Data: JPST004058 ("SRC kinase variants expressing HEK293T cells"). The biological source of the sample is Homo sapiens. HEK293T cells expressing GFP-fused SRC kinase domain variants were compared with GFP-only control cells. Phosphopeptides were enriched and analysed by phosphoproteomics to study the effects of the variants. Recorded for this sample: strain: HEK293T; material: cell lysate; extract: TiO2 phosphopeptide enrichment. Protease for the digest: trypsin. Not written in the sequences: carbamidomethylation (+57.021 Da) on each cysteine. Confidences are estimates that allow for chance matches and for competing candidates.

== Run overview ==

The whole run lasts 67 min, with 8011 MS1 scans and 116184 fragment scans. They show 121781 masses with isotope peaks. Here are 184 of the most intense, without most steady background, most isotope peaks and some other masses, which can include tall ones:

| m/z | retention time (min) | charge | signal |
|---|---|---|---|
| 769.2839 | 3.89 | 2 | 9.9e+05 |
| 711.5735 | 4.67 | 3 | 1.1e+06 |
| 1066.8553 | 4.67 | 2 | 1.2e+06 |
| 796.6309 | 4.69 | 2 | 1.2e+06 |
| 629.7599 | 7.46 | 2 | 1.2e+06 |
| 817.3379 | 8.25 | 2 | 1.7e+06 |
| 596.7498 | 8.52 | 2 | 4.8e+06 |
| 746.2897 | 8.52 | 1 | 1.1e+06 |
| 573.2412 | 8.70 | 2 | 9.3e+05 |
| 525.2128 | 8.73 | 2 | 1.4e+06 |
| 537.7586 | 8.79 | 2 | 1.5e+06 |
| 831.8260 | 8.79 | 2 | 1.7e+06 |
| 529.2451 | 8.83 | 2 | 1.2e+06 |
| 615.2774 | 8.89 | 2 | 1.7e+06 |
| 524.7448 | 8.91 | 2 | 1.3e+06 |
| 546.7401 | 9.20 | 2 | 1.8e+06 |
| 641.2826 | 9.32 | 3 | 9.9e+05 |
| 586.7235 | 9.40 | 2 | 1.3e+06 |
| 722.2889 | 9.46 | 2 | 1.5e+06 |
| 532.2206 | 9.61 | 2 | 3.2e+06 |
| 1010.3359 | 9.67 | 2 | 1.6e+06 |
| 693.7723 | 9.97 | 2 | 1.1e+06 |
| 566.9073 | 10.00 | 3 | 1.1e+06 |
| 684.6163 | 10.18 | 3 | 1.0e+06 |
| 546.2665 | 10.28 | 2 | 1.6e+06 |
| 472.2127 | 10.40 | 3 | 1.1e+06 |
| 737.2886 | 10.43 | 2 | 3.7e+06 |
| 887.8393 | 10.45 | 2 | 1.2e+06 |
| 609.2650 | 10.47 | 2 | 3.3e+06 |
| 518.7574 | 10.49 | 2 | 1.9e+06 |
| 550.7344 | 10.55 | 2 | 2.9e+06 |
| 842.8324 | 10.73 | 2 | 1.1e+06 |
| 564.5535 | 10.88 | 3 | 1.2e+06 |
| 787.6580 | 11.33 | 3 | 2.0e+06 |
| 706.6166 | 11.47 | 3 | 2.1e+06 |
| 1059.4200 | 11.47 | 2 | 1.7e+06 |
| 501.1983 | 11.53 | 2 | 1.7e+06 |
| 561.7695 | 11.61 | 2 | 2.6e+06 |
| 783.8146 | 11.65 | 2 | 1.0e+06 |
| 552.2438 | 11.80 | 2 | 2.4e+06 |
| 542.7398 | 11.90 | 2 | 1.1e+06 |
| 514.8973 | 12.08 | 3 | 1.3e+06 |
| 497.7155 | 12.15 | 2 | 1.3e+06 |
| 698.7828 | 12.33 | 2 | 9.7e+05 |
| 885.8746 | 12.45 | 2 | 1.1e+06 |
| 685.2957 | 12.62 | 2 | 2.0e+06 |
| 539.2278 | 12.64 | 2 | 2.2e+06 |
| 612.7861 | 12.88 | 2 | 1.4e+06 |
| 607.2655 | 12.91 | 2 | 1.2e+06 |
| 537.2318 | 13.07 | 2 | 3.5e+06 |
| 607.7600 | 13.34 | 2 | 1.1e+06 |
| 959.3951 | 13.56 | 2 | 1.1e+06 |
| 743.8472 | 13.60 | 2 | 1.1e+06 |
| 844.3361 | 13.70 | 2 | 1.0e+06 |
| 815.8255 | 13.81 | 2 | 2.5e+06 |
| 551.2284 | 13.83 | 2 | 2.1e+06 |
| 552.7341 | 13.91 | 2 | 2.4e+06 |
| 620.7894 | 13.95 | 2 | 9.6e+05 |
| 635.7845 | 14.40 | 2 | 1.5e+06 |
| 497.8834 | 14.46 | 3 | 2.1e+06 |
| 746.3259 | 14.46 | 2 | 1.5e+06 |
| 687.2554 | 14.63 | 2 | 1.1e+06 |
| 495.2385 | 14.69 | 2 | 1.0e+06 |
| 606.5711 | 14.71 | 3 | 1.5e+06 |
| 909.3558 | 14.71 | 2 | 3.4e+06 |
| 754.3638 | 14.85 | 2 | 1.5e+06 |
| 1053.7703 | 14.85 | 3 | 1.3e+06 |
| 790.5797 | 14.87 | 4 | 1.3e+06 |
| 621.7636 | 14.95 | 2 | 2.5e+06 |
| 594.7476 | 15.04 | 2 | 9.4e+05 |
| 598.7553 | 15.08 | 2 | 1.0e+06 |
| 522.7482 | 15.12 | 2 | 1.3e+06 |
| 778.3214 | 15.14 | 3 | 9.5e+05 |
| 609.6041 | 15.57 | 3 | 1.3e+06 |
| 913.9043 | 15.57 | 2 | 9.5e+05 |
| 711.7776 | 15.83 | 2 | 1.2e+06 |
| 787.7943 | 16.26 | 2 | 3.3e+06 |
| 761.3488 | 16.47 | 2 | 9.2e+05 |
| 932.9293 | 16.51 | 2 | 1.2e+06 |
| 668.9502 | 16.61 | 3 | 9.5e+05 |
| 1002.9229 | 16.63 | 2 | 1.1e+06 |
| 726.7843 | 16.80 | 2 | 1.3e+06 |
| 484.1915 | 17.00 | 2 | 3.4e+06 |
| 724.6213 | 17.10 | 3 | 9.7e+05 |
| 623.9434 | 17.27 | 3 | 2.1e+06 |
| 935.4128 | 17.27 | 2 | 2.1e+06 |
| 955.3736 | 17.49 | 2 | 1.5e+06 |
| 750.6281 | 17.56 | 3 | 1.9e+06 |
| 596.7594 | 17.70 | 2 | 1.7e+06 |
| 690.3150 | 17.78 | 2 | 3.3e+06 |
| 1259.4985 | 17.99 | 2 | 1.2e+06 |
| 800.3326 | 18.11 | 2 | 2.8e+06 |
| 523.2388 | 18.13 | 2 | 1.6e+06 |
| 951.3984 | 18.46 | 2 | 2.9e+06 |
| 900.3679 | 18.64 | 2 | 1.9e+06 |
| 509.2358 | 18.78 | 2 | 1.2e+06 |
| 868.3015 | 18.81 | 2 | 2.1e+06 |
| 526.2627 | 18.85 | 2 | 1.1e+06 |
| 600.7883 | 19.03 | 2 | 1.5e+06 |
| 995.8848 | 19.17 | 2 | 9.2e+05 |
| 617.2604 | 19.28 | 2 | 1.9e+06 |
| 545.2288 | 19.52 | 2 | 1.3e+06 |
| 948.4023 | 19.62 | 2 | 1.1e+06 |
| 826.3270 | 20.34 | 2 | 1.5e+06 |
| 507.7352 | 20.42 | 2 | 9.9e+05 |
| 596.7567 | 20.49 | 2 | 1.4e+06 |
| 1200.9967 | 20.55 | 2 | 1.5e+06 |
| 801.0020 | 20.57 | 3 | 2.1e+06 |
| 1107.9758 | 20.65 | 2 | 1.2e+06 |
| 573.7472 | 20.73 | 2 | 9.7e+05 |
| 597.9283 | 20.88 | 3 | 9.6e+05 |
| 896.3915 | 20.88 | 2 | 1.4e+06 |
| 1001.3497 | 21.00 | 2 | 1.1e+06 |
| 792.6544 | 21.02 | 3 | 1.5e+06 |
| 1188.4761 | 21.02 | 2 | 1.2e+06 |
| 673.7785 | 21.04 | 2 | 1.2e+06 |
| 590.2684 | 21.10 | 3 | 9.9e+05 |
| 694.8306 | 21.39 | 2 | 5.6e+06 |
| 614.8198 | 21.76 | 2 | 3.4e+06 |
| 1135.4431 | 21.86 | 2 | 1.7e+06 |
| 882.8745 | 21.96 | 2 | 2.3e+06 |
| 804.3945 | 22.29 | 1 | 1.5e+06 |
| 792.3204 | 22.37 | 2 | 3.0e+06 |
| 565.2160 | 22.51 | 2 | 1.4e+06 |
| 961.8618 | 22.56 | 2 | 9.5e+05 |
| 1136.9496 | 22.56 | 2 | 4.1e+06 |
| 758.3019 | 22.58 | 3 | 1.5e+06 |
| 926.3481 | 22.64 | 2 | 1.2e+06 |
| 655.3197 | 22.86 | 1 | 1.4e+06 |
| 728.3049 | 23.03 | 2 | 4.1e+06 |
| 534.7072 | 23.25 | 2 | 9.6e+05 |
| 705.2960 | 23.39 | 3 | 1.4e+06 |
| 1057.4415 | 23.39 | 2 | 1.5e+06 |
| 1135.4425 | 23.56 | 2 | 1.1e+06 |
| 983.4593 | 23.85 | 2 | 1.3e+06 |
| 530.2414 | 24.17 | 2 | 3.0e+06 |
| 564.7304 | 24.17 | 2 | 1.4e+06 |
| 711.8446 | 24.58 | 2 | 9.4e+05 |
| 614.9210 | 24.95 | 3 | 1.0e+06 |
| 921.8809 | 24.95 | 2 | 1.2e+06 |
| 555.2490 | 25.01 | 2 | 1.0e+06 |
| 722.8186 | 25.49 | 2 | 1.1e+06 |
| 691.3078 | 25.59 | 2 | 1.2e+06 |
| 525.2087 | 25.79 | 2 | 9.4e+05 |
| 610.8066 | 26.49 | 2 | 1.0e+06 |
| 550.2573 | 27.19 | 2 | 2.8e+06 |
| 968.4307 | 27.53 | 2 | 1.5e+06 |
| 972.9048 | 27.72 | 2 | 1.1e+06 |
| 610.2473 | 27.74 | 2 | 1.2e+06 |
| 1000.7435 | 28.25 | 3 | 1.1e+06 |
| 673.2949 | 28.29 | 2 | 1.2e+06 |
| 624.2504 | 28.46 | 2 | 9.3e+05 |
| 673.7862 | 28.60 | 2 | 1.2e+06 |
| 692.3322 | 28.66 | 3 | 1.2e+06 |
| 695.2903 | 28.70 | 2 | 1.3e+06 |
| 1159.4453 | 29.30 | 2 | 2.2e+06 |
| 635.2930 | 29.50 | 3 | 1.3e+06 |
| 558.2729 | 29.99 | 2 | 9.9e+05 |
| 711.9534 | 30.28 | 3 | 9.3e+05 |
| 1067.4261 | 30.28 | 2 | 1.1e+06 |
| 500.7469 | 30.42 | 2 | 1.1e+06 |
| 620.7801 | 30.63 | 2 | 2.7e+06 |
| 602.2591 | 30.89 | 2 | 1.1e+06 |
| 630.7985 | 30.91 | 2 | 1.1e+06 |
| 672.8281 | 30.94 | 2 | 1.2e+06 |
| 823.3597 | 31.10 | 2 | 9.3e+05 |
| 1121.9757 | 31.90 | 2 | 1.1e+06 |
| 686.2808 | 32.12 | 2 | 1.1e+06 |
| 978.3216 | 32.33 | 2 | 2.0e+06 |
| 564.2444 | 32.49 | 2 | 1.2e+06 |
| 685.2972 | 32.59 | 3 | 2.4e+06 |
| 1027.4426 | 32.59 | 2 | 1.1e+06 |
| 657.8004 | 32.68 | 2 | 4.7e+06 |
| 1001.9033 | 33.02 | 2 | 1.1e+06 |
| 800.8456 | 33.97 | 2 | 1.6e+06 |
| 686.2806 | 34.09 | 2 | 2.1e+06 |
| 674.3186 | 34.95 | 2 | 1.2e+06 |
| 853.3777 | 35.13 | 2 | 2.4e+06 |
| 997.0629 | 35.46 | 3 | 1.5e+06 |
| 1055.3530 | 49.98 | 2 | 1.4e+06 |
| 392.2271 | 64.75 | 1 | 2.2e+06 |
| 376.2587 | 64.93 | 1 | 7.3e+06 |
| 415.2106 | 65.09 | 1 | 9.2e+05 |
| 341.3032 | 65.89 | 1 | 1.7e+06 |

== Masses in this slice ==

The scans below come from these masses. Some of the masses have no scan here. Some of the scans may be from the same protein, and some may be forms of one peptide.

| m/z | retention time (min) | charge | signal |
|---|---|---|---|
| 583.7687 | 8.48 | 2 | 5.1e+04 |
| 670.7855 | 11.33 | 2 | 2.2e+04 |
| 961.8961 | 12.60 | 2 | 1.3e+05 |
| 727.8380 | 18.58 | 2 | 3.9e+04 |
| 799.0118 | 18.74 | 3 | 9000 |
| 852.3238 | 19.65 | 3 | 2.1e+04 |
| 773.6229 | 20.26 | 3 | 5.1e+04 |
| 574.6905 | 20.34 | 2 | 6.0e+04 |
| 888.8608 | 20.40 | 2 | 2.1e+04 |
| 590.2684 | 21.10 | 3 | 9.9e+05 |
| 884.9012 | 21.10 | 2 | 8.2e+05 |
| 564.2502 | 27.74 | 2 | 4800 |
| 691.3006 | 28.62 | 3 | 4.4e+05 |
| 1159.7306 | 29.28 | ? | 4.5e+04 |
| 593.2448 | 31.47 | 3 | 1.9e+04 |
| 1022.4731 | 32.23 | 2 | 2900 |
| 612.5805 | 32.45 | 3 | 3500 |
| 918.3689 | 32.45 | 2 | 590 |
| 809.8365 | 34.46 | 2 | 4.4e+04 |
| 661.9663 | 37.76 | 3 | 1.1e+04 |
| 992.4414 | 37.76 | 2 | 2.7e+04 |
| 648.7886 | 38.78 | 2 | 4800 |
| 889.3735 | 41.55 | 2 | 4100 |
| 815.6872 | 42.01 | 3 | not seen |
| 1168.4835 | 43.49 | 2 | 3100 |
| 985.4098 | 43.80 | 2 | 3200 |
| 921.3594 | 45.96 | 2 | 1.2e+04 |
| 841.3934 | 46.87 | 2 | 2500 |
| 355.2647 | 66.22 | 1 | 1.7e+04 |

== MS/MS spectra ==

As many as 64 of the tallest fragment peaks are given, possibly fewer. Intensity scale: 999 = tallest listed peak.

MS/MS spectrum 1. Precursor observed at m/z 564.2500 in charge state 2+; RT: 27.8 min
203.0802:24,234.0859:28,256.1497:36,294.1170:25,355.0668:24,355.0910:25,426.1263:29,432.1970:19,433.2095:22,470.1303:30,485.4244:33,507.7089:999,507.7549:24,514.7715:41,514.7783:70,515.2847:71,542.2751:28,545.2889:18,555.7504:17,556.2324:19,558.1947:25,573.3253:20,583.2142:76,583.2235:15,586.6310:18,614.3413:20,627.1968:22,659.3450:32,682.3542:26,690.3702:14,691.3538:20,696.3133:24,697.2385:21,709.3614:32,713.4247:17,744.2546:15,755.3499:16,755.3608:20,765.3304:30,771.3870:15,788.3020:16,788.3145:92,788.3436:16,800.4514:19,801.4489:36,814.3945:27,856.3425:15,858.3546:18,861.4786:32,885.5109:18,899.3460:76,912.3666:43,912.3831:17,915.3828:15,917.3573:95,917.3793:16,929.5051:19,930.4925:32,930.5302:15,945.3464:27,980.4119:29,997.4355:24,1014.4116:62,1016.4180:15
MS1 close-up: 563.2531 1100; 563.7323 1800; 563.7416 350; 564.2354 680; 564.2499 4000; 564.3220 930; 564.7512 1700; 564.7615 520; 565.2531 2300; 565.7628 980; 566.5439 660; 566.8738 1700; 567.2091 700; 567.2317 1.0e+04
ID: LPEY(+79.97)ICPR, firm
From: E3 ubiquitin-protein ligase RNF115 (RNF115, Q9Y4L5)
Peak labels: 432.1970 (y3); 470.1303 (PEY(+79.97) internal); 507.7089 (y7 2+); 545.2889 (y4); 583.2142 (b4); 788.3145 (y5); 856.3425 (b6); 899.3460 (y6-H2O); 917.3573 (y6); 1014.4116 (y7)

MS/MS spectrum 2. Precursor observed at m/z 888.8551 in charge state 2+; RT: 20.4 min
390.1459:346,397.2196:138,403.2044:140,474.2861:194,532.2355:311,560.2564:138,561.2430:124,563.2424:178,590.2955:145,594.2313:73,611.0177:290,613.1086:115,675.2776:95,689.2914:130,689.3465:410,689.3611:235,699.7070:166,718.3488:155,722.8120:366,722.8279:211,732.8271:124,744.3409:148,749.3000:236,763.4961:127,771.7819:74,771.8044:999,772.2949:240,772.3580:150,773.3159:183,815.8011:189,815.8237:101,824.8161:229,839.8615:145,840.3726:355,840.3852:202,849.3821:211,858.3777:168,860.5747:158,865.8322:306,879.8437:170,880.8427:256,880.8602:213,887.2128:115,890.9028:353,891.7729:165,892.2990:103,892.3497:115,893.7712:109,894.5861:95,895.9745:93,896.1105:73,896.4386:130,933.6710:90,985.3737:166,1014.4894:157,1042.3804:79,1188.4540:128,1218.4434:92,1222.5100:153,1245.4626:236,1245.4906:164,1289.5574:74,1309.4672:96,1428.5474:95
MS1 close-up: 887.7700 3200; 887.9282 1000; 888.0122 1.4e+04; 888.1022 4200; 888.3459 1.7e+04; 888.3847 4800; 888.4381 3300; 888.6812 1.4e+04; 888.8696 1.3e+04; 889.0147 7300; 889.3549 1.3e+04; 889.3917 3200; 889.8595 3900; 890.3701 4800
ID: YAPAEGNRY(+79.97)DGIY(+79.97)K, firm
From: E3 ubiquitin-protein ligase UHRF1 (UHRF1, Q96T88)
Peak labels: 390.1459 (y2); 403.2044 (b4); 532.2355 (b5); 560.2564 (y4); 675.2776 (y5); 771.8044 (y12 2+); 815.8011 (b13 2+); 839.8615 (p-H3PO4 2+); 879.8437 (p-H2O 2+); 1188.4540 (y8); 1245.4626 (y9); 1428.5474 (y11-NH3)

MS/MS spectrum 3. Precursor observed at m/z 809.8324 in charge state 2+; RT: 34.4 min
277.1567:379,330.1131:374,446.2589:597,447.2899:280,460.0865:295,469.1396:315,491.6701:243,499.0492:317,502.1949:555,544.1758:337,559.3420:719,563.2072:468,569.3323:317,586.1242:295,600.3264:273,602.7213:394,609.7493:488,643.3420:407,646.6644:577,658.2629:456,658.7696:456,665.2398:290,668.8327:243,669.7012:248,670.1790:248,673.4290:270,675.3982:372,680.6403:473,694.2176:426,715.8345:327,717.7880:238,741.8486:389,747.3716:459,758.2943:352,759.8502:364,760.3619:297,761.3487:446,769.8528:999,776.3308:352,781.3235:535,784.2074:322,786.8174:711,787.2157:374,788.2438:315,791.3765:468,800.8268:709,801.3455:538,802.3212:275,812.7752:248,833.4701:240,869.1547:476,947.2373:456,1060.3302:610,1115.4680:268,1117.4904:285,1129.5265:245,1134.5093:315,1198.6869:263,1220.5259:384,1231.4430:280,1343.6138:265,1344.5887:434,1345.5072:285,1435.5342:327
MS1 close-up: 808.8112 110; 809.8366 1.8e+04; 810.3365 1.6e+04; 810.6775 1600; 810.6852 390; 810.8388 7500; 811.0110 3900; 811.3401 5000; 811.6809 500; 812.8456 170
ID: GKDY(+79.97)Y(+79.97)CILGIEK, firm
From: DnaJ homolog subfamily B member 4 (DNAJB4, Q9UDY4)
Peak labels: 446.2589 (y4); 544.1758 (b4); 559.3420 (y5); 781.3235 (y11 2+); 787.2157 (b5); 800.8268 (p-H2O 2+); 947.2373 (b6); 1060.3302 (b7)

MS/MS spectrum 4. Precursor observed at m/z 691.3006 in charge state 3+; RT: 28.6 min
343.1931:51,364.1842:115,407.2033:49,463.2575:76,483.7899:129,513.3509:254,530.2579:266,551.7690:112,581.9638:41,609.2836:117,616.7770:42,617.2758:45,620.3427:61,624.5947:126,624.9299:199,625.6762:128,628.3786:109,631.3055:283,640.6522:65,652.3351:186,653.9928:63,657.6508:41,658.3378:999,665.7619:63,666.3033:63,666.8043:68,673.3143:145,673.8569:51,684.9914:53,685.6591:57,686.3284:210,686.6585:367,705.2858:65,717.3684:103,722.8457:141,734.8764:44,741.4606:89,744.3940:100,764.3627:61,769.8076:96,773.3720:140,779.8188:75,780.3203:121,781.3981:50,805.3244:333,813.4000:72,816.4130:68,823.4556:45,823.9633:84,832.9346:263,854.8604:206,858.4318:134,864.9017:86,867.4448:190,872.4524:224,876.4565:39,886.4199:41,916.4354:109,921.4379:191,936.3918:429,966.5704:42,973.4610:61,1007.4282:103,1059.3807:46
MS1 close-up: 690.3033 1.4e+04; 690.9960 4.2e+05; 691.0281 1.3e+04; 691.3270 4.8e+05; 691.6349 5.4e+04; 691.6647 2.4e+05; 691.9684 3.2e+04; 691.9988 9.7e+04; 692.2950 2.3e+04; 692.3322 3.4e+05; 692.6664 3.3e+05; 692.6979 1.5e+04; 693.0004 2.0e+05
ID: SLYVAEY(+79.97)HSEPVEDEKP, good
From: Probable ATP-dependent RNA helicase DDX6 (DDX6, P26196)
Peak labels: 364.1842 (b3); 407.2033 (y7 2+); 463.2575 (b4); 617.2758 (y5); 624.5947 (y15 3+); 624.9299 (y15 3+ isotope); 705.2858 (y11 2+); 769.8076 (y12 2+); 805.3244 (y13 2+); 813.4000 (y7); 854.8604 (y14 2+); 936.3918 (y15 2+)

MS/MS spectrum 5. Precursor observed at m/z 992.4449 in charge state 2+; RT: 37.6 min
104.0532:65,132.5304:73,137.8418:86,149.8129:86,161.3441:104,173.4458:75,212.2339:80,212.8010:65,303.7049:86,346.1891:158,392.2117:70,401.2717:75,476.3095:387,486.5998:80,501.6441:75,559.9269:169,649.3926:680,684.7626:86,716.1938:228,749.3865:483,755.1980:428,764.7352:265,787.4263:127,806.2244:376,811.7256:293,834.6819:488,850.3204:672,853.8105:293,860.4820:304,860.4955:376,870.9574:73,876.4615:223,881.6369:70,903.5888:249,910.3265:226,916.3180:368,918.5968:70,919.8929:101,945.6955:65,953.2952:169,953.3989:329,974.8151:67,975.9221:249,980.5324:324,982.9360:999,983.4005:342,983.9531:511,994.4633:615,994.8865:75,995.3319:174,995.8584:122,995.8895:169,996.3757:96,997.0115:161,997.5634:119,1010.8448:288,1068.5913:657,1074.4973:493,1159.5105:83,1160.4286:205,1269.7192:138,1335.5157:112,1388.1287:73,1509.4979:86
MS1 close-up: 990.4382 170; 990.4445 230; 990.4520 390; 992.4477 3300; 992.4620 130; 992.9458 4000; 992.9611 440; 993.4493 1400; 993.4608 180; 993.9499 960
ID: Y(+79.97)QDDNSLAHPNLFIEK, good
From: Serine/Arginine-related protein 53 (RSRC1, Q96IZ7)
Peak labels: 649.3926 (y5); 716.1938 (b5); 749.3865 (y13 2+); 860.4820 (y7); 916.3180 (b7); 980.5324 (y8-NH3); 997.5634 (y8); 1068.5913 (y9); 1335.5157 (b11)

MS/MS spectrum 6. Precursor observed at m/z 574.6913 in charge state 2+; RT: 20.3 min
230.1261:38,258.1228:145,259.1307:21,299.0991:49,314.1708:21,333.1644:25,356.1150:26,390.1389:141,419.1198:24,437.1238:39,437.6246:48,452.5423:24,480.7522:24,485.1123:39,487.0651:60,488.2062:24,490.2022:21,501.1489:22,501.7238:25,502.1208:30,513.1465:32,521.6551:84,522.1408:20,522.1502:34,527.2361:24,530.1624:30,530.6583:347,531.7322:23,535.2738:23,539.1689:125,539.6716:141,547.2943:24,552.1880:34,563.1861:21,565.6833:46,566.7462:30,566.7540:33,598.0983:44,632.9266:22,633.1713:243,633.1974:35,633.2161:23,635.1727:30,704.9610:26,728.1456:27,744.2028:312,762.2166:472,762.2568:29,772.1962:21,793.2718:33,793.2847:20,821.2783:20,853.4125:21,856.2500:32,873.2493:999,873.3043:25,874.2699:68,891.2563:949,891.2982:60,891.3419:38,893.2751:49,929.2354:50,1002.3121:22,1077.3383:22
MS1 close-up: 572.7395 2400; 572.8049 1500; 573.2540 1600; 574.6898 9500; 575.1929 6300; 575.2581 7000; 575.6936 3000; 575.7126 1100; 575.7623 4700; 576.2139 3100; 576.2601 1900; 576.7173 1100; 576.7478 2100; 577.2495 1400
ID: AWEEY(+79.97)Y(+79.97)K, firm
From: Far upstream element-binding protein 2 (KHSRP, Q92945) (or a close relative)
Peak labels: 230.1261 (a2); 258.1228 (b2); 390.1389 (y2); 437.1238 (y5-H2O 2+); 437.6246 (y5-NH3 2+); 487.0651 (Y(+79.97)Y(+79.97) internal); 502.1208 (EEY(+79.97) internal); 530.1624 (y6-H2O 2+); 530.6583 (y6-NH3 2+); 539.1689 (y6 2+); 539.6716 (y6 2+ isotope); 565.6833 (p-H2O 2+); 633.1713 (y3); 744.2028 (y4-H2O); 762.2166 (y4); 873.2493 (y5-H2O); 891.2563 (y5); 1077.3383 (y6)

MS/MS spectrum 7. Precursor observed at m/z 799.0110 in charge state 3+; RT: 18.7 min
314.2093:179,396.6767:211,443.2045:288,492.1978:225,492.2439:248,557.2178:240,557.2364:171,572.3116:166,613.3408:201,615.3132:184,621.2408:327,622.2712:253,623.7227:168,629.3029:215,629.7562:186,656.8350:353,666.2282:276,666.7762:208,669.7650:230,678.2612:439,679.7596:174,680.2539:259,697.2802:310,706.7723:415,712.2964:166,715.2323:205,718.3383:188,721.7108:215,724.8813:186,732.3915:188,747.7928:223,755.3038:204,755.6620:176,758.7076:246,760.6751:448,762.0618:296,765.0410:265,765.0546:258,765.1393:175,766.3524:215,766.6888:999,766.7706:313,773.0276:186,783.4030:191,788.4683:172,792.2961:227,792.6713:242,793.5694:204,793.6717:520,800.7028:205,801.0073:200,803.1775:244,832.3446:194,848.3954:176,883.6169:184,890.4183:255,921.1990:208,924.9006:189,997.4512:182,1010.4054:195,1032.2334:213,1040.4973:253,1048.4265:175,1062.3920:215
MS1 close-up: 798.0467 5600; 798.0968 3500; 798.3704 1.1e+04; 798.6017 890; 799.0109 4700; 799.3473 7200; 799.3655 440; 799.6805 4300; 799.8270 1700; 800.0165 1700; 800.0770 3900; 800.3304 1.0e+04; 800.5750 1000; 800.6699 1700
ID: RTEARS(+79.97)SDEENGPPSSPDLDR, tentative / RTEARSS(+79.97)DEENGPPSSPDLDR, speculative / RT(+79.97)EARSSDEENGPPSSPDLDR, speculative
The peaks do not settle the modification site.
From: Proline-rich AKT1 substrate 1 (AKT1S1, Q96B36)
Peak labels for the leading candidate: 443.2045 (b8-H3PO4 2+); 492.1978 (b8 2+); 492.2439 (y9 2+); 615.3132 (y5); 621.2408 (b10 2+); 678.2612 (b11 2+); 706.7723 (b12 2+); 755.3038 (b13 2+); 766.3524 (p-H3PO4 3+); 1040.4973 (y10)

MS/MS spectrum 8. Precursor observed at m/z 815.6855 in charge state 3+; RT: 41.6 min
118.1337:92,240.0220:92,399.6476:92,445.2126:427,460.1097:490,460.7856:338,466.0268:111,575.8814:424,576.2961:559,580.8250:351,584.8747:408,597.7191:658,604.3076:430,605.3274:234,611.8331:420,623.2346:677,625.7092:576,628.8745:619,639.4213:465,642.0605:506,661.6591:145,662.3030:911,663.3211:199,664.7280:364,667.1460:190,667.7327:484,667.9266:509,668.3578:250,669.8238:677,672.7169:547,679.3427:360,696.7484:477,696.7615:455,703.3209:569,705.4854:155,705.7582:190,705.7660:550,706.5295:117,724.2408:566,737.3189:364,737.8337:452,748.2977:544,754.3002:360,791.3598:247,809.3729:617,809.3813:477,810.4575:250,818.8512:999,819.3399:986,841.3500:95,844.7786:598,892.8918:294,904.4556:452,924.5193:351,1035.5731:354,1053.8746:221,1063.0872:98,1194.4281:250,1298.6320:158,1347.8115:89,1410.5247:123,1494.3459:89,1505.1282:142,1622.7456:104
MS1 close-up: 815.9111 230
ID: RYDQDLCY(+79.97)TDILFTEQER, good
From: 116 kDa U5 small nuclear ribonucleoprotein component (EFTUD2, Q15029)
Peak labels: 460.1097 (Y(+79.97)TD internal); 597.7191 (b8 2+); 662.3030 (y5); 696.7484 (b10-H2O 2+); 705.7582 (b10 2+); 791.3598 (b6); 809.3813 (y6); 818.8512 (b12 2+); 819.3399 (y12-NH3 2+); 904.4556 (y7-H2O); 1194.4281 (b8); 1410.5247 (b10)

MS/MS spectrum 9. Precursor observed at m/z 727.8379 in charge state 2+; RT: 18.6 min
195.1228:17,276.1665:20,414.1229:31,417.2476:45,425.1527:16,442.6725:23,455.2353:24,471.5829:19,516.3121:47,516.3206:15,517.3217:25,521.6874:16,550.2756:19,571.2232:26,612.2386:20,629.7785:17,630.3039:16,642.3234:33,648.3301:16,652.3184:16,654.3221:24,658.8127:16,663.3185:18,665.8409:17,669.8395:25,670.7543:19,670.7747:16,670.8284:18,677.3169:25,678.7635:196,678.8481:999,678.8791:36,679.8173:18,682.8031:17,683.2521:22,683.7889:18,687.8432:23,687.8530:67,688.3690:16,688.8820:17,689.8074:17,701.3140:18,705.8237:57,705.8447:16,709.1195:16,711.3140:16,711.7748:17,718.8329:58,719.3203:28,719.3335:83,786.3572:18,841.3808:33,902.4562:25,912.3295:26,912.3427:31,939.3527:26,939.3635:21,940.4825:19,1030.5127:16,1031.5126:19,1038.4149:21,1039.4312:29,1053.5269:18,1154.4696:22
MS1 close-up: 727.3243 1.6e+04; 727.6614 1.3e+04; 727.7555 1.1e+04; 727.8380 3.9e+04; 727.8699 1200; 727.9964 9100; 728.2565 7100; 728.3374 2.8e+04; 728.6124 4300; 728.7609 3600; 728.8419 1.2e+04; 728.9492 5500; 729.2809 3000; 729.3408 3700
ID: TRS(+79.97)QEQEVLER, fair / T(+79.97)RSQEQEVLER, speculative
The peaks do not settle the modification site.
From: Apoptotic chromatin condensation inducer in the nucleus (ACIN1, Q9UKV3)
Peak labels for the leading candidate: 417.2476 (y3); 425.1527 (b3); 455.2353 (b4-H3PO4); 516.3121 (y4); 550.2756 (y9-H3PO4 2+); 678.8481 (p-H3PO4 2+); 718.8329 (p-H2O 2+); 719.3203 (p-NH3 2+); 719.3335 (p-H2O 2+ isotope); 841.3808 (b7-H3PO4); 902.4562 (y7); 939.3527 (b7); 1030.5127 (y8); 1031.5126 (y8 isotope); 1038.4149 (b8); 1053.5269 (b9-H3PO4)

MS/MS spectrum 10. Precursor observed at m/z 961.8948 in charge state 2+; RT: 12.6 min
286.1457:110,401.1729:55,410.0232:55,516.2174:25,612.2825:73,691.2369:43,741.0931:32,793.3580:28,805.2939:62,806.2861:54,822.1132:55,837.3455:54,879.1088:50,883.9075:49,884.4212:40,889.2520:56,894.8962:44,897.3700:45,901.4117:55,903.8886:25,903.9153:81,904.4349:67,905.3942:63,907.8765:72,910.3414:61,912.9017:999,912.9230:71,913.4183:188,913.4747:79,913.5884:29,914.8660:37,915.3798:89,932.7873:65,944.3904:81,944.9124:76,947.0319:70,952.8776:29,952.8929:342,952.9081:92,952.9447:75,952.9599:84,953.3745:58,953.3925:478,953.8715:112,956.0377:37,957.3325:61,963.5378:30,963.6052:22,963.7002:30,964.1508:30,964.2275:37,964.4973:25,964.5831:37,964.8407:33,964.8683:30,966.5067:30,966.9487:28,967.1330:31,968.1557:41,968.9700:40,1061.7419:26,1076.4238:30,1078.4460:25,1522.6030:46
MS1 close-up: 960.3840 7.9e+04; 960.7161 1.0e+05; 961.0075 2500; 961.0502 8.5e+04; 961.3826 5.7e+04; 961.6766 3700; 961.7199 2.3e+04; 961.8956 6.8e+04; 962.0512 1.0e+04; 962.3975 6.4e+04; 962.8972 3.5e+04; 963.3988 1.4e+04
ID: ERDQGGFGDRNEY(+79.97)GSR, fair / ERDQGGFGDRNEYGS(+79.97)R, speculative
The peaks do not settle the modification site.
From: Far upstream element-binding protein 2 (KHSRP, Q92945)
Peak labels for the leading candidate: 286.1457 (b2); 401.1729 (b3); 691.2369 (y5); 805.2939 (y6); 897.3700 (y15 2+); 912.9017 (p-H3PO4 2+); 944.3904 (b9-H2O); 952.8929 (p-H2O 2+); 953.3745 (p-NH3 2+); 953.8715 (p-NH3 2+ isotope); 1076.4238 (y8); 1522.6030 (y13)

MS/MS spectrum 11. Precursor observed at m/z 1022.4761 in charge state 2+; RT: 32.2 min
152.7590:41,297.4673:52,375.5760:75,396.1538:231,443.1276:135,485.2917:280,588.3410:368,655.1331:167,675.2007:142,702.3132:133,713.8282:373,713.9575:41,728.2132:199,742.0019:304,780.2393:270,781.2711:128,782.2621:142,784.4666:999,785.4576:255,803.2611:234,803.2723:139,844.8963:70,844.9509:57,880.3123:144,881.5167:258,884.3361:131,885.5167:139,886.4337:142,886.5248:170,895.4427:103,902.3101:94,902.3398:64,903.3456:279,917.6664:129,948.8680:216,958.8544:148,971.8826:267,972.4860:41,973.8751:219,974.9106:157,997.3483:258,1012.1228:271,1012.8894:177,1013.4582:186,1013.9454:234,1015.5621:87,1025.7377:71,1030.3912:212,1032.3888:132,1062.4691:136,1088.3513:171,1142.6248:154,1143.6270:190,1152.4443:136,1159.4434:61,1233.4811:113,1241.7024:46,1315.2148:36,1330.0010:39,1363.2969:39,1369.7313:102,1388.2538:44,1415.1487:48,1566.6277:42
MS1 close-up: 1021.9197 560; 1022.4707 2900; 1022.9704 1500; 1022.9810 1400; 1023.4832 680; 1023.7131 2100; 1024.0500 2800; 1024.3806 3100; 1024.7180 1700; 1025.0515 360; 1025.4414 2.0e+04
ID: DGTSAY(+79.97)QVQETPVSQVVR, good
From: NEDD4-binding protein 2 (N4BP2, Q86UW6)
Peak labels: 588.3410 (y5); 675.2007 (b6); 784.4666 (y7); 803.2611 (b7); 884.3361 (b8-H2O); 885.5167 (y8); 902.3398 (b8); 1013.4582 (p-H2O 2+); 1013.9454 (p-NH3 2+); 1030.3912 (b9); 1142.6248 (y10); 1143.6270 (y10 isotope); 1159.4434 (b10); 1241.7024 (y11); 1369.7313 (y12)

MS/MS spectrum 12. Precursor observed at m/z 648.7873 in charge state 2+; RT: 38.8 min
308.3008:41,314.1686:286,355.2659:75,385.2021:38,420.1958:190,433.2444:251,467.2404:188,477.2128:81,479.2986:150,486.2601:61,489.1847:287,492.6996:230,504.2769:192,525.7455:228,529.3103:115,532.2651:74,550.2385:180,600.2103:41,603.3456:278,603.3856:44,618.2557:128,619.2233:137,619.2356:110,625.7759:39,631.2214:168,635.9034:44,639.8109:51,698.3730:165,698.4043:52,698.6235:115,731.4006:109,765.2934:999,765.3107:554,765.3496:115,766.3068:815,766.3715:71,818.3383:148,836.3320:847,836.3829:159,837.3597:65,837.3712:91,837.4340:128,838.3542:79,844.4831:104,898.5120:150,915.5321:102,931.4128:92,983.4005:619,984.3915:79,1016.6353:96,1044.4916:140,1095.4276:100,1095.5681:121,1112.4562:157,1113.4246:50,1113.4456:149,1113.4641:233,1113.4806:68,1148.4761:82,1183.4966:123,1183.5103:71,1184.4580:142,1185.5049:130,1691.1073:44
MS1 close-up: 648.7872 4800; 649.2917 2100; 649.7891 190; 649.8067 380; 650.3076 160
ID: IAEFAFEY(+79.97)AR, firm
From: Isocitrate dehydrogenase [NAD] subunit alpha, mitochondrial (IDH3A, P50213)
Peak labels: 314.1686 (b3); 489.1847 (y3); 600.2103 (y4-H2O); 765.2934 (y5); 836.3320 (y6); 983.4005 (y7); 1095.4276 (y8-NH3); 1112.4562 (y8)

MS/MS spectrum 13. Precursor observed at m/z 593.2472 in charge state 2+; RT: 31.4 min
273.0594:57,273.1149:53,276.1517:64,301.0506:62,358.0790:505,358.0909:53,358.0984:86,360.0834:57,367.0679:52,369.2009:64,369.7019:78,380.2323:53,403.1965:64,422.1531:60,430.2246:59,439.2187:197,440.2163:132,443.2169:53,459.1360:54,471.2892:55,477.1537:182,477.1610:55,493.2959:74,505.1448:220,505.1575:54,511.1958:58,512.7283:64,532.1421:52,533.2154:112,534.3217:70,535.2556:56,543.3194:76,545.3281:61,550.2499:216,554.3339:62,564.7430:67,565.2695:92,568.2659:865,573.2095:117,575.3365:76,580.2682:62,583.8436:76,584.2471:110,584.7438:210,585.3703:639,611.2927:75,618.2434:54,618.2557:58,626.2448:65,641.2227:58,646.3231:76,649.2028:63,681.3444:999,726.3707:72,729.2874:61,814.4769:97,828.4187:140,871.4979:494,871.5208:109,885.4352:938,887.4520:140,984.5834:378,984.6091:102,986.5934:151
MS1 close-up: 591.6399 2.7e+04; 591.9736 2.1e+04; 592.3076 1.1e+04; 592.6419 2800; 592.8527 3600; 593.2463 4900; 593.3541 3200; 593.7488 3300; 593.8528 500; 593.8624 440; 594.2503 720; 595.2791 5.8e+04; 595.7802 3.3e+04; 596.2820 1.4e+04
ID: GY(+79.97)GFIEYEK, firm
From: Poly(U)-binding-splicing factor PUF60 (PUF60, Q9UHX1)
Peak labels: 273.0594 (a2); 276.1517 (y2); 358.0790 (b3); 422.1531 (EYE internal); 439.2187 (y3); 443.2169 (y7 2+); 477.1537 (a4); 505.1448 (b4); 550.2499 (y4-H2O); 564.7430 (y8 2+); 568.2659 (y4); 584.2471 (p-H2O 2+); 584.7438 (p-NH3 2+); 618.2434 (b5); 681.3444 (y5); 828.4187 (y6); 885.4352 (y7)
Apparently also in the isolation window: VTLGTQPTVLR/2 at m/z 592.86, with 585.3703 (y5); 814.4769 (y7); 871.4979 (y8); 984.5834 (y9)

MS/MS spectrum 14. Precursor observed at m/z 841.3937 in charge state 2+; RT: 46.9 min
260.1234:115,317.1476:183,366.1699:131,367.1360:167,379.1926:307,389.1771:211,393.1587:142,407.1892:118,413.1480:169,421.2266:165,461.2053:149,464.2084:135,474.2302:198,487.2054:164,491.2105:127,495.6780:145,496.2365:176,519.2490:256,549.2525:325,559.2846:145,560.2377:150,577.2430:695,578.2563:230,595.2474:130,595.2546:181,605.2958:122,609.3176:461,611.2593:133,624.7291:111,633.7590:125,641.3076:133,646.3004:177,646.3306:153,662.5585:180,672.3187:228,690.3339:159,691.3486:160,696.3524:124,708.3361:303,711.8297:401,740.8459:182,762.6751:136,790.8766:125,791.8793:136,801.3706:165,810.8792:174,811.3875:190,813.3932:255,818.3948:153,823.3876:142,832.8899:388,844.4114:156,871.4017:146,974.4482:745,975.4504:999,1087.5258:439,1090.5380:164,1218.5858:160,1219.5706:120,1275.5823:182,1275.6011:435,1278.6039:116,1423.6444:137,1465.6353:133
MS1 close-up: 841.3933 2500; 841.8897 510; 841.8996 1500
ID: TTGFGMIYDSLDYAK, firm
From: Small ribosomal subunit protein eS24 (RPS24, P62847)
Peak labels: 260.1234 (b3); 389.1771 (b4-H2O); 393.1587 (GFGM internal); 407.1892 (b4); 464.2084 (b5); 496.2365 (y4); 577.2430 (b6-H2O); 595.2546 (b6); 609.3176 (y5); 690.3339 (b7-H2O); 696.3524 (y6); 708.3361 (b7); 711.8297 (y12 2+); 790.8766 (y14 2+); 811.3875 (y7); 832.8899 (p-NH3 2+); 871.4017 (b8); 974.4482 (y8); 1087.5258 (y9); 1218.5858 (y10); 1275.6011 (y11)

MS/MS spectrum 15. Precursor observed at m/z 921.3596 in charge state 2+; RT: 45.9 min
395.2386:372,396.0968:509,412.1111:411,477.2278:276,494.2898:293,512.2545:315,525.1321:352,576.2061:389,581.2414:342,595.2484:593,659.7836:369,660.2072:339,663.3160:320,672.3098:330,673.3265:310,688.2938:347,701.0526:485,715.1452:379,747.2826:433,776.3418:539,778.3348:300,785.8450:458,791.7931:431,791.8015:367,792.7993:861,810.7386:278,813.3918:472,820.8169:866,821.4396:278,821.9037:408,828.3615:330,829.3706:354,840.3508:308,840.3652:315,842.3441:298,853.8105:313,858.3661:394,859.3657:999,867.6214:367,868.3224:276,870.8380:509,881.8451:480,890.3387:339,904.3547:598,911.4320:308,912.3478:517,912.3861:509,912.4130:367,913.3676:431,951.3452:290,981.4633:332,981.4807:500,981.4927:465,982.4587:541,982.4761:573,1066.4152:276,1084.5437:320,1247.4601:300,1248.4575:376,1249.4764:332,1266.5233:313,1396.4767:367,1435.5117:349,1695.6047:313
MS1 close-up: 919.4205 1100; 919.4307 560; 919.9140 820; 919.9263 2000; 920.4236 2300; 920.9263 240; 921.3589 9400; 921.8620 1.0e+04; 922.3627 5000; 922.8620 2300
Relative to scan 14, the neutral mass is about 159.93 Da heavier. Recurring here: scan 14's b6. Moved by the same mass, divided by the ion's charge: scan 14's y9 to 1247.4601, y11 to 1435.5117, y12 2+ to 791.8015, y14 2+ to 870.8380.
ID: TTGFGMIY(+79.97)DSLDY(+79.97)AK, firm
From: Small ribosomal subunit protein eS24 (RPS24, P62847)
Peak labels: 576.2061 (y4); 595.2484 (b6); 791.8015 (y12 2+); 870.8380 (y14 2+); 912.3478 (p-H2O 2+); 1066.4152 (b9); 1247.4601 (y9); 1248.4575 (y9 isotope); 1266.5233 (b11); 1435.5117 (y11); 1695.6047 (b14)

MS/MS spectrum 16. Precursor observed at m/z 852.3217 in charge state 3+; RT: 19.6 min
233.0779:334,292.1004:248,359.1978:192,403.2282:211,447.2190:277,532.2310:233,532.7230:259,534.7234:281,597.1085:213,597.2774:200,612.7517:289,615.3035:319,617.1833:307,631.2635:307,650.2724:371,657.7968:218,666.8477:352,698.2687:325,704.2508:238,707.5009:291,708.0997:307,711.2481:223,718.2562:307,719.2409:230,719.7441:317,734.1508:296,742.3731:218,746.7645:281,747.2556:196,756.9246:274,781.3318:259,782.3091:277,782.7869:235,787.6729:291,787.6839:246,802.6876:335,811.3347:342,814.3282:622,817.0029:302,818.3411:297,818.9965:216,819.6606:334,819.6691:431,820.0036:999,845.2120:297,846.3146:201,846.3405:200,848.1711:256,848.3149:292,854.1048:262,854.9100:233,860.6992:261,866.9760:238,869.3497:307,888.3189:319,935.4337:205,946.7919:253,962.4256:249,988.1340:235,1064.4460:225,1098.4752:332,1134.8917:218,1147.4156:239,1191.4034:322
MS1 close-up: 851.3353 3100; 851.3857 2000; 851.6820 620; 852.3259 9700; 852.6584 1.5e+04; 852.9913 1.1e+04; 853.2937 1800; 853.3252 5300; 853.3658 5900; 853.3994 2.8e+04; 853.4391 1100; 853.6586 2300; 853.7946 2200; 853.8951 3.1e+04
ID: unassigned

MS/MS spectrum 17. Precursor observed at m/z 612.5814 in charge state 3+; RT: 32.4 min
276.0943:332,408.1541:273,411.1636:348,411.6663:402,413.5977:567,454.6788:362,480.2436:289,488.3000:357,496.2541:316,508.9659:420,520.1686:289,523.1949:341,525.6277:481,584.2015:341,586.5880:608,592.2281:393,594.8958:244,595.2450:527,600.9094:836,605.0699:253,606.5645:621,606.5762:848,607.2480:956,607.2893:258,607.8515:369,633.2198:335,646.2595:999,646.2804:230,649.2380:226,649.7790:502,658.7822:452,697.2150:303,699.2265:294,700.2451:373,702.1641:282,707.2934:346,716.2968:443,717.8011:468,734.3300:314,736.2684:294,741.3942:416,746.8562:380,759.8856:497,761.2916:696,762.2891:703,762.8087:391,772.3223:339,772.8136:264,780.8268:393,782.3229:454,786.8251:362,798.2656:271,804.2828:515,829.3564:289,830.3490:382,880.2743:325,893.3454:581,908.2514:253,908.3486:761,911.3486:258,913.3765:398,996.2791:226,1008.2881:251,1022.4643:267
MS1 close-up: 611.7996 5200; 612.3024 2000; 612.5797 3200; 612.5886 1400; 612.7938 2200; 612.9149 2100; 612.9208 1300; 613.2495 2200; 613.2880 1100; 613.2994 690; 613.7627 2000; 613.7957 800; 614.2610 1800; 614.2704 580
ID: QM(+15.99)EDGHTLFDY(+79.97)EVR, firm
From: E3 ubiquitin-protein ligase UHRF1 (UHRF1, Q96T88)
Peak labels: 408.1541 (b7 2+); 411.1636 (DGHT internal); 454.6788 (y6 2+); 520.1686 (b4); 606.5762 (p-H2O 3+); 646.2595 (y4); 649.7790 (y10-H2O 2+); 658.7822 (y10 2+); 697.2150 (b6-NH3); 707.2934 (y11-H2O 2+); 716.2968 (y11 2+); 761.2916 (y5); 780.8268 (y12 2+); 798.2656 (b7-NH3); 908.3486 (y6); 911.3486 (b8-NH3)

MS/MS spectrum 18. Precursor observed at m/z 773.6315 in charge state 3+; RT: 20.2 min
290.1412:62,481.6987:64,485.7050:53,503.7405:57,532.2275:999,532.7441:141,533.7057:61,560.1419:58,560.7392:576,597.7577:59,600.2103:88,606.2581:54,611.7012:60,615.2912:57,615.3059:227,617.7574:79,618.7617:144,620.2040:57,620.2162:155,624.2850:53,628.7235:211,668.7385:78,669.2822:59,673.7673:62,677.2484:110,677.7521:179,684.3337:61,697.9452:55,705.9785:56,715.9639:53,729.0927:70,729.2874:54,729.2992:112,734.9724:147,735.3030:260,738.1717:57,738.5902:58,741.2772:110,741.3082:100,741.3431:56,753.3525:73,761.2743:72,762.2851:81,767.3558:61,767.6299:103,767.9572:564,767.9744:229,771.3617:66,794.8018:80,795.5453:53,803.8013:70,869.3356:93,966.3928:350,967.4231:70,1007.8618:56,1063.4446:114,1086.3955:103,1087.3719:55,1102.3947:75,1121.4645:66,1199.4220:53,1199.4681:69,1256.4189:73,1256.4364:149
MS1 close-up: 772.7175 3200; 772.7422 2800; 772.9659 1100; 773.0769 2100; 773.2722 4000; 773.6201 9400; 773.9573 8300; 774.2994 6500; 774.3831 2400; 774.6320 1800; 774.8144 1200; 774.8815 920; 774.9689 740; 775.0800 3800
ID: T(+79.97)EARSSDEENGPPSS(+79.97)PDLDR, speculative / TEARSS(+79.97)DEENGPPSS(+79.97)PDLDR, speculative / TEARS(+79.97)SDEENGPPSS(+79.97)PDLDR, speculative
The peaks do not settle the modification site.
From: Proline-rich AKT1 substrate 1 (AKT1S1, Q96B36)
Peak labels for the leading candidate: 290.1412 (y2); 532.2275 (y9 2+); 560.7392 (y10 2+); 600.2103 (b10 2+); 615.3059 (y5); 617.7574 (y11 2+); 620.2162 (b11-NH3 2+); 628.7235 (b11 2+); 668.7385 (b12-NH3 2+); 673.7673 (y12-NH3 2+); 677.2484 (b12 2+); 677.7521 (b12 2+ isotope); 684.3337 (y6-H3PO4); 767.6299 (p-H2O 3+); 767.9572 (p-NH3 3+); 771.3617 (y7-H3PO4); 803.8013 (b15-H3PO4 2+); 869.3356 (y7); 966.3928 (y8); 1063.4446 (y9); 1199.4220 (b10); 1256.4364 (b11)

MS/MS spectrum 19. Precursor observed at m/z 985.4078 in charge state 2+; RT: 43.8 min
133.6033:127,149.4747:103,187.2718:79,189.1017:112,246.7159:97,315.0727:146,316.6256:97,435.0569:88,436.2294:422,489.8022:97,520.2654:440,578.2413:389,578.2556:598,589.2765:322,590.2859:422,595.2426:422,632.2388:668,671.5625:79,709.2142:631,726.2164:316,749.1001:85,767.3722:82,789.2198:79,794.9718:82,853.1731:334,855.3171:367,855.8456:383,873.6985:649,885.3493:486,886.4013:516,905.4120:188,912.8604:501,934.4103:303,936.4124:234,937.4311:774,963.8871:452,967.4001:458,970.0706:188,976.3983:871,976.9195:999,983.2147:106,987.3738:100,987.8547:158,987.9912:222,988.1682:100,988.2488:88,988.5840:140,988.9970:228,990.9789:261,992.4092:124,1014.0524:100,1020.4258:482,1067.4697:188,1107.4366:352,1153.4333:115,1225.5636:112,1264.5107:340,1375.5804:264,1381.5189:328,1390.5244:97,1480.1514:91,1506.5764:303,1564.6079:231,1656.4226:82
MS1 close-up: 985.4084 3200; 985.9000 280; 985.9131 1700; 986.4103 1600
Against scan 15, this peptide measures about 128.10 Da heavier. Recurring here: scan 15's b6. Moved by the same mass, divided by the ion's charge: that scan's y9 to 1375.5804 (y10 here), y12 2+ to 855.8456 (y13 2+ here).
ID: TTGFGMIY(+79.97)DSLDY(+79.97)AKK, fair / TTGFGMIYDS(+79.97)LDY(+79.97)AKK, speculative
The peaks do not settle the modification site.
From: Small ribosomal subunit protein eS24 (RPS24, P62847)
Peak labels for the leading candidate: 589.2765 (y4); 595.2426 (b6); 855.8456 (y13 2+); 886.4013 (y7-H2O); 936.4124 (p-H3PO4 2+); 976.3983 (p-H2O 2+); 1153.4333 (b10); 1375.5804 (y10); 1381.5189 (b12); 1506.5764 (y11)

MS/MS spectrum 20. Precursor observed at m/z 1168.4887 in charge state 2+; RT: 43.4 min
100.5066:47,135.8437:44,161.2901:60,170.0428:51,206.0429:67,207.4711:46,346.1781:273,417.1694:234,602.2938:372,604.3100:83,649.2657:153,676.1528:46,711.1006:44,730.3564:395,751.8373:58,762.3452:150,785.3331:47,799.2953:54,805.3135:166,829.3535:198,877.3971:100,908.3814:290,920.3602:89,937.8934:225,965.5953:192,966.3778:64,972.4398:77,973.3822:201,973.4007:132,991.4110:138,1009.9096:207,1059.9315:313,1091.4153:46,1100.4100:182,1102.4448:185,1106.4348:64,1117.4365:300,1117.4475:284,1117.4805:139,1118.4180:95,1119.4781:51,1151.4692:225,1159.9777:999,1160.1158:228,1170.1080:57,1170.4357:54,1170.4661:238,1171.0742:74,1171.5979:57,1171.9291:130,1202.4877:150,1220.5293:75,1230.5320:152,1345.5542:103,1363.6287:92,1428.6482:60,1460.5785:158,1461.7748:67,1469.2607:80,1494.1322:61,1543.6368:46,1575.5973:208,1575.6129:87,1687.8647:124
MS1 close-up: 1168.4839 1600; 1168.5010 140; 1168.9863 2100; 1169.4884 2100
ID: AFEDWLNDDLGSY(+79.97)QGAQGNR, firm
From: ADP-ribosylation factor GTPase-activating protein 1 (ARFGAP1, Q8N6T3)
Peak labels: 346.1781 (y3); 602.2938 (y6); 649.2657 (b5); 730.3564 (y7); 762.3452 (b6); 973.3822 (y8); 973.4007 (b8-H2O); 991.4110 (b8); 1100.4100 (y10-NH3); 1106.4348 (b9); 1117.4475 (y10); 1119.4781 (p-H3PO4 2+); 1159.9777 (p-NH3 2+); 1202.4877 (b10-NH3); 1230.5320 (y11); 1345.5542 (y12); 1460.5785 (y13)

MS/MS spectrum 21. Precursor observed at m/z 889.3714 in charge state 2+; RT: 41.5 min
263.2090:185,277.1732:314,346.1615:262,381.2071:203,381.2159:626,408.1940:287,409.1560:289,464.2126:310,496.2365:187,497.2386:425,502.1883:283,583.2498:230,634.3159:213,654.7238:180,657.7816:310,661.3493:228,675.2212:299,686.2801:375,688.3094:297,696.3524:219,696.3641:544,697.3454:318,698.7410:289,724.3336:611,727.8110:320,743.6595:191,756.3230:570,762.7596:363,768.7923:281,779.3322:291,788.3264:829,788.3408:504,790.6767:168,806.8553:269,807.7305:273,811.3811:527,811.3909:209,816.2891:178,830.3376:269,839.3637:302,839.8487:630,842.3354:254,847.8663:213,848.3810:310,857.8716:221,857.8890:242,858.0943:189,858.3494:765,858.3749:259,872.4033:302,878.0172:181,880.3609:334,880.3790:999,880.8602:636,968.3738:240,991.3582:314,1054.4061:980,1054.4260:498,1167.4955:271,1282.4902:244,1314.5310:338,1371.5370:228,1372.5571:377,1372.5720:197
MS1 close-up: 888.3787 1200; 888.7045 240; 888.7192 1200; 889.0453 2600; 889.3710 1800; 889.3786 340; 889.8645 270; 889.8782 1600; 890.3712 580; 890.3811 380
Relative to scan 14, the neutral mass is about 95.96 Da heavier. Shared peaks include that scan's b5, y4, y6 and y7. Shifted by that mass: scan 14's y10 to 1314.5310, y11 to 1371.5370.
ID: TTGFGM(+15.99)IY(+79.97)DSLDYAK, firm
From: Small ribosomal subunit protein eS24 (RPS24, P62847)
Peak labels: 381.2159 (y3); 409.1560 (GFGM(+15.99) internal); 464.2126 (b5); 496.2365 (y4); 657.7816 (y10 2+); 686.2801 (y11 2+); 696.3524 (y6); 724.3336 (b7); 756.3230 (y13-CH4SO 2+); 779.3322 (y13-H2O 2+); 788.3264 (y13 2+); 811.3811 (y7); 830.3376 (y14-NH3 2+); 880.3609 (p-H2O 2+); 880.8602 (p-NH3 2+); 1054.4061 (y8); 1167.4955 (y9); 1282.4902 (b11); 1314.5310 (y10); 1371.5370 (y11)

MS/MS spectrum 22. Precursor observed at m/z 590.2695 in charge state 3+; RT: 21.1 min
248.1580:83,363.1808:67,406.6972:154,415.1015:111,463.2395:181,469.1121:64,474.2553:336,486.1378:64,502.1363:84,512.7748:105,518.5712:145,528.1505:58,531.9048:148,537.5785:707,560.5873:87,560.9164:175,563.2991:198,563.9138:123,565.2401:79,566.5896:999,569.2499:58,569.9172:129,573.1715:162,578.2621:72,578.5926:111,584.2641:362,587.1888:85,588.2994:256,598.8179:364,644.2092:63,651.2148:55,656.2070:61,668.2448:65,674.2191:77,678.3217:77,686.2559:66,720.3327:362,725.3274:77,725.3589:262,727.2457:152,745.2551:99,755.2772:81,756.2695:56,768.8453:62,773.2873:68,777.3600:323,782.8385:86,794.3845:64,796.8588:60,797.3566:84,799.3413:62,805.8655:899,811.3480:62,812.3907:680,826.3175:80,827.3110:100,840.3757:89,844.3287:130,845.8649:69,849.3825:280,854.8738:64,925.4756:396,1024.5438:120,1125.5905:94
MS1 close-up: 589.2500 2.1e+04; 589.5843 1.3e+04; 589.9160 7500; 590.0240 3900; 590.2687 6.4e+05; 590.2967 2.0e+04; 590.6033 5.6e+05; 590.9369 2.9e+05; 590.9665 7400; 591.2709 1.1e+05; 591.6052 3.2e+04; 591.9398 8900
ID: ASGNY(+79.97)ATVISHNPETK, firm
From: Large ribosomal subunit protein uL2 (RPL8, P62917)
Peak labels: 248.1580 (y2); 363.1808 (y6 2+); 406.6972 (y7 2+); 415.1015 (GNY(+79.97) internal); 463.2395 (y8 2+); 474.2553 (y4); 486.1378 (GNY(+79.97)A internal); 502.1363 (SGNY(+79.97) internal); 512.7748 (y9 2+); 518.5712 (y13 3+); 537.5785 (y14 3+); 563.2991 (y10 2+); 566.5896 (y15 3+); 573.1715 (b5); 584.2641 (p-H2O 3+); 588.2994 (y5); 598.8179 (y11 2+); 644.2092 (b6); 720.3327 (y12 2+); 725.3589 (y6); 727.2457 (b7-H2O); 745.2551 (b7); 768.8453 (y13-NH3 2+); 777.3600 (y13 2+); 794.3845 (y7-H2O); 796.8588 (y14-H2O 2+); 797.3566 (y14-NH3 2+); 805.8655 (y14 2+); 812.3907 (y7); 826.3175 (b8-H2O); 840.3757 (y15-H2O 2+); 844.3287 (b8); 849.3825 (y15 2+); 925.4756 (y8); 1024.5438 (y9); 1125.5905 (y10)

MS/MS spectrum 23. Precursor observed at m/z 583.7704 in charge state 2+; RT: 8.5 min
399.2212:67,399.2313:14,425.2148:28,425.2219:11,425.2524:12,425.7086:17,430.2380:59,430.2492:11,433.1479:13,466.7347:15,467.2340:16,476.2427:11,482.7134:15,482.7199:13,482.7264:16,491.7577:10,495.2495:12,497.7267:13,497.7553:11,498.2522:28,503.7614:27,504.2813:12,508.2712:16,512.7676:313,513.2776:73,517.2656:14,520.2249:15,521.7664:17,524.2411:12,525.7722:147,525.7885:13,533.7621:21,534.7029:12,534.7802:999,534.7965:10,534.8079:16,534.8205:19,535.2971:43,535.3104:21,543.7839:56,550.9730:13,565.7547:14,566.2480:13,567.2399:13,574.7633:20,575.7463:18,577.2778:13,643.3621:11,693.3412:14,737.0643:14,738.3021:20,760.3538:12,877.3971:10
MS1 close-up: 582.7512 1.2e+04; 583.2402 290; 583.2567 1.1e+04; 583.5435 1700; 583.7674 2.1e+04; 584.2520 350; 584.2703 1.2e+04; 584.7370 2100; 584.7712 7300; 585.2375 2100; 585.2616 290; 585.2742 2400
ID: TTS(+79.97)PGGRPSAR, good
From: Pleckstrin homology domain-containing family G member 3 (PLEKHG3, A1L390)
Peak labels: 399.2212 (y8 2+); 430.2380 (y4); 482.7199 (y9 2+); 524.2411 (y10-H2O 2+); 534.7802 (p-H3PO4 2+); 574.7633 (p-H2O 2+); 643.3621 (y6)

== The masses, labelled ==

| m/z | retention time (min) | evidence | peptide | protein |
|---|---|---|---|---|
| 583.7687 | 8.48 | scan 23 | TTS(+79.97)PGGRPSAR | PLEKHG3 |
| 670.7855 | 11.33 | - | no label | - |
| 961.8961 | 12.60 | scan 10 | ERDQGGFGDRNEY(+79.97)GSR (site uncertain) | KHSRP |
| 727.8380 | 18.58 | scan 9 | TRS(+79.97)QEQEVLER (site uncertain) | ACIN1 |
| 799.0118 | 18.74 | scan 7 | RTEARS(+79.97)SDEENGPPSSPDLDR (site uncertain) | AKT1S1 |
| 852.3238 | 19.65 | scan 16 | no label | - |
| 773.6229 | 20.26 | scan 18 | T(+79.97)EARSSDEENGPPSS(+79.97)PDLDR (site uncertain) | AKT1S1 |
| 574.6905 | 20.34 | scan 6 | AWEEY(+79.97)Y(+79.97)K | KHSRP (or a close relative) |
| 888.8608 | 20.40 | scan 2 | YAPAEGNRY(+79.97)DGIY(+79.97)K | UHRF1 |
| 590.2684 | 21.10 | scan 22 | ASGNY(+79.97)ATVISHNPETK | RPL8 |
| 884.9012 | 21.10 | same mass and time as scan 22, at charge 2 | ASGNY(+79.97)ATVISHNPETK | RPL8 |
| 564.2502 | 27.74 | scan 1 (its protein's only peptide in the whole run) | LPEY(+79.97)ICPR | RNF115 (rests on one peptide) |
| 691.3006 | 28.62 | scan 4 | SLYVAEY(+79.97)HSEPVEDEKP | DDX6 |
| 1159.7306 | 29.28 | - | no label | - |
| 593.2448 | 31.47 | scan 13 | GY(+79.97)GFIEYEK | PUF60 |
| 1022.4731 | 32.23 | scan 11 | DGTSAY(+79.97)QVQETPVSQVVR | N4BP2 |
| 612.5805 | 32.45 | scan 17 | QM(+15.99)EDGHTLFDY(+79.97)EVR | UHRF1 |
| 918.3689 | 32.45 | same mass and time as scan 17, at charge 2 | QM(+15.99)EDGHTLFDY(+79.97)EVR | UHRF1 |
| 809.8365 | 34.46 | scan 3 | GKDY(+79.97)Y(+79.97)CILGIEK | DNAJB4 |
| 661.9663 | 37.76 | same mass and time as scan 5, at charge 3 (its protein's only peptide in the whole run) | Y(+79.97)QDDNSLAHPNLFIEK | RSRC1 (rests on one peptide) |
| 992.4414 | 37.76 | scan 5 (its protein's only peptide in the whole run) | Y(+79.97)QDDNSLAHPNLFIEK | RSRC1 (rests on one peptide) |
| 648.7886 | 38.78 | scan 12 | IAEFAFEY(+79.97)AR | IDH3A |
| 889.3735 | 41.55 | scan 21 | TTGFGM(+15.99)IY(+79.97)DSLDYAK | RPS24 |
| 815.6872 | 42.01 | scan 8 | RYDQDLCY(+79.97)TDILFTEQER | EFTUD2 |
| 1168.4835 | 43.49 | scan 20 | AFEDWLNDDLGSY(+79.97)QGAQGNR | ARFGAP1 |
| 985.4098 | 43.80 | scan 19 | TTGFGMIY(+79.97)DSLDY(+79.97)AKK (site uncertain) | RPS24 |
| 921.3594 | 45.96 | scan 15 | TTGFGMIY(+79.97)DSLDY(+79.97)AK | RPS24 |
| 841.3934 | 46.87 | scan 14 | TTGFGMIYDSLDYAK | RPS24 |
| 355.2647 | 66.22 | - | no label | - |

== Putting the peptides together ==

- Scans 2 and 17: 2 peptides of E3 ubiquitin-protein ligase UHRF1 (UHRF1, Q96T88). These scans cover residues 51-64 and 547-560 of its 793 residues.
- Scans 6 and 10: 2 peptides of Far upstream element-binding protein 2 (KHSRP, Q92945). These scans cover residues 305-320 and 621-627 of its 711 residues. 1 of the peptides could also come from a close relative.
- Scans 7 and 18: 2 peptides of Proline-rich AKT1 substrate 1 (AKT1S1, Q96B36). These scans cover residues 197-217 of its 256 residues.
- Scans 14, 15, 19 and 21: 2 peptides of Small ribosomal subunit protein eS24 (RPS24, P62847). These scans cover residues 69-84 of its 133 residues.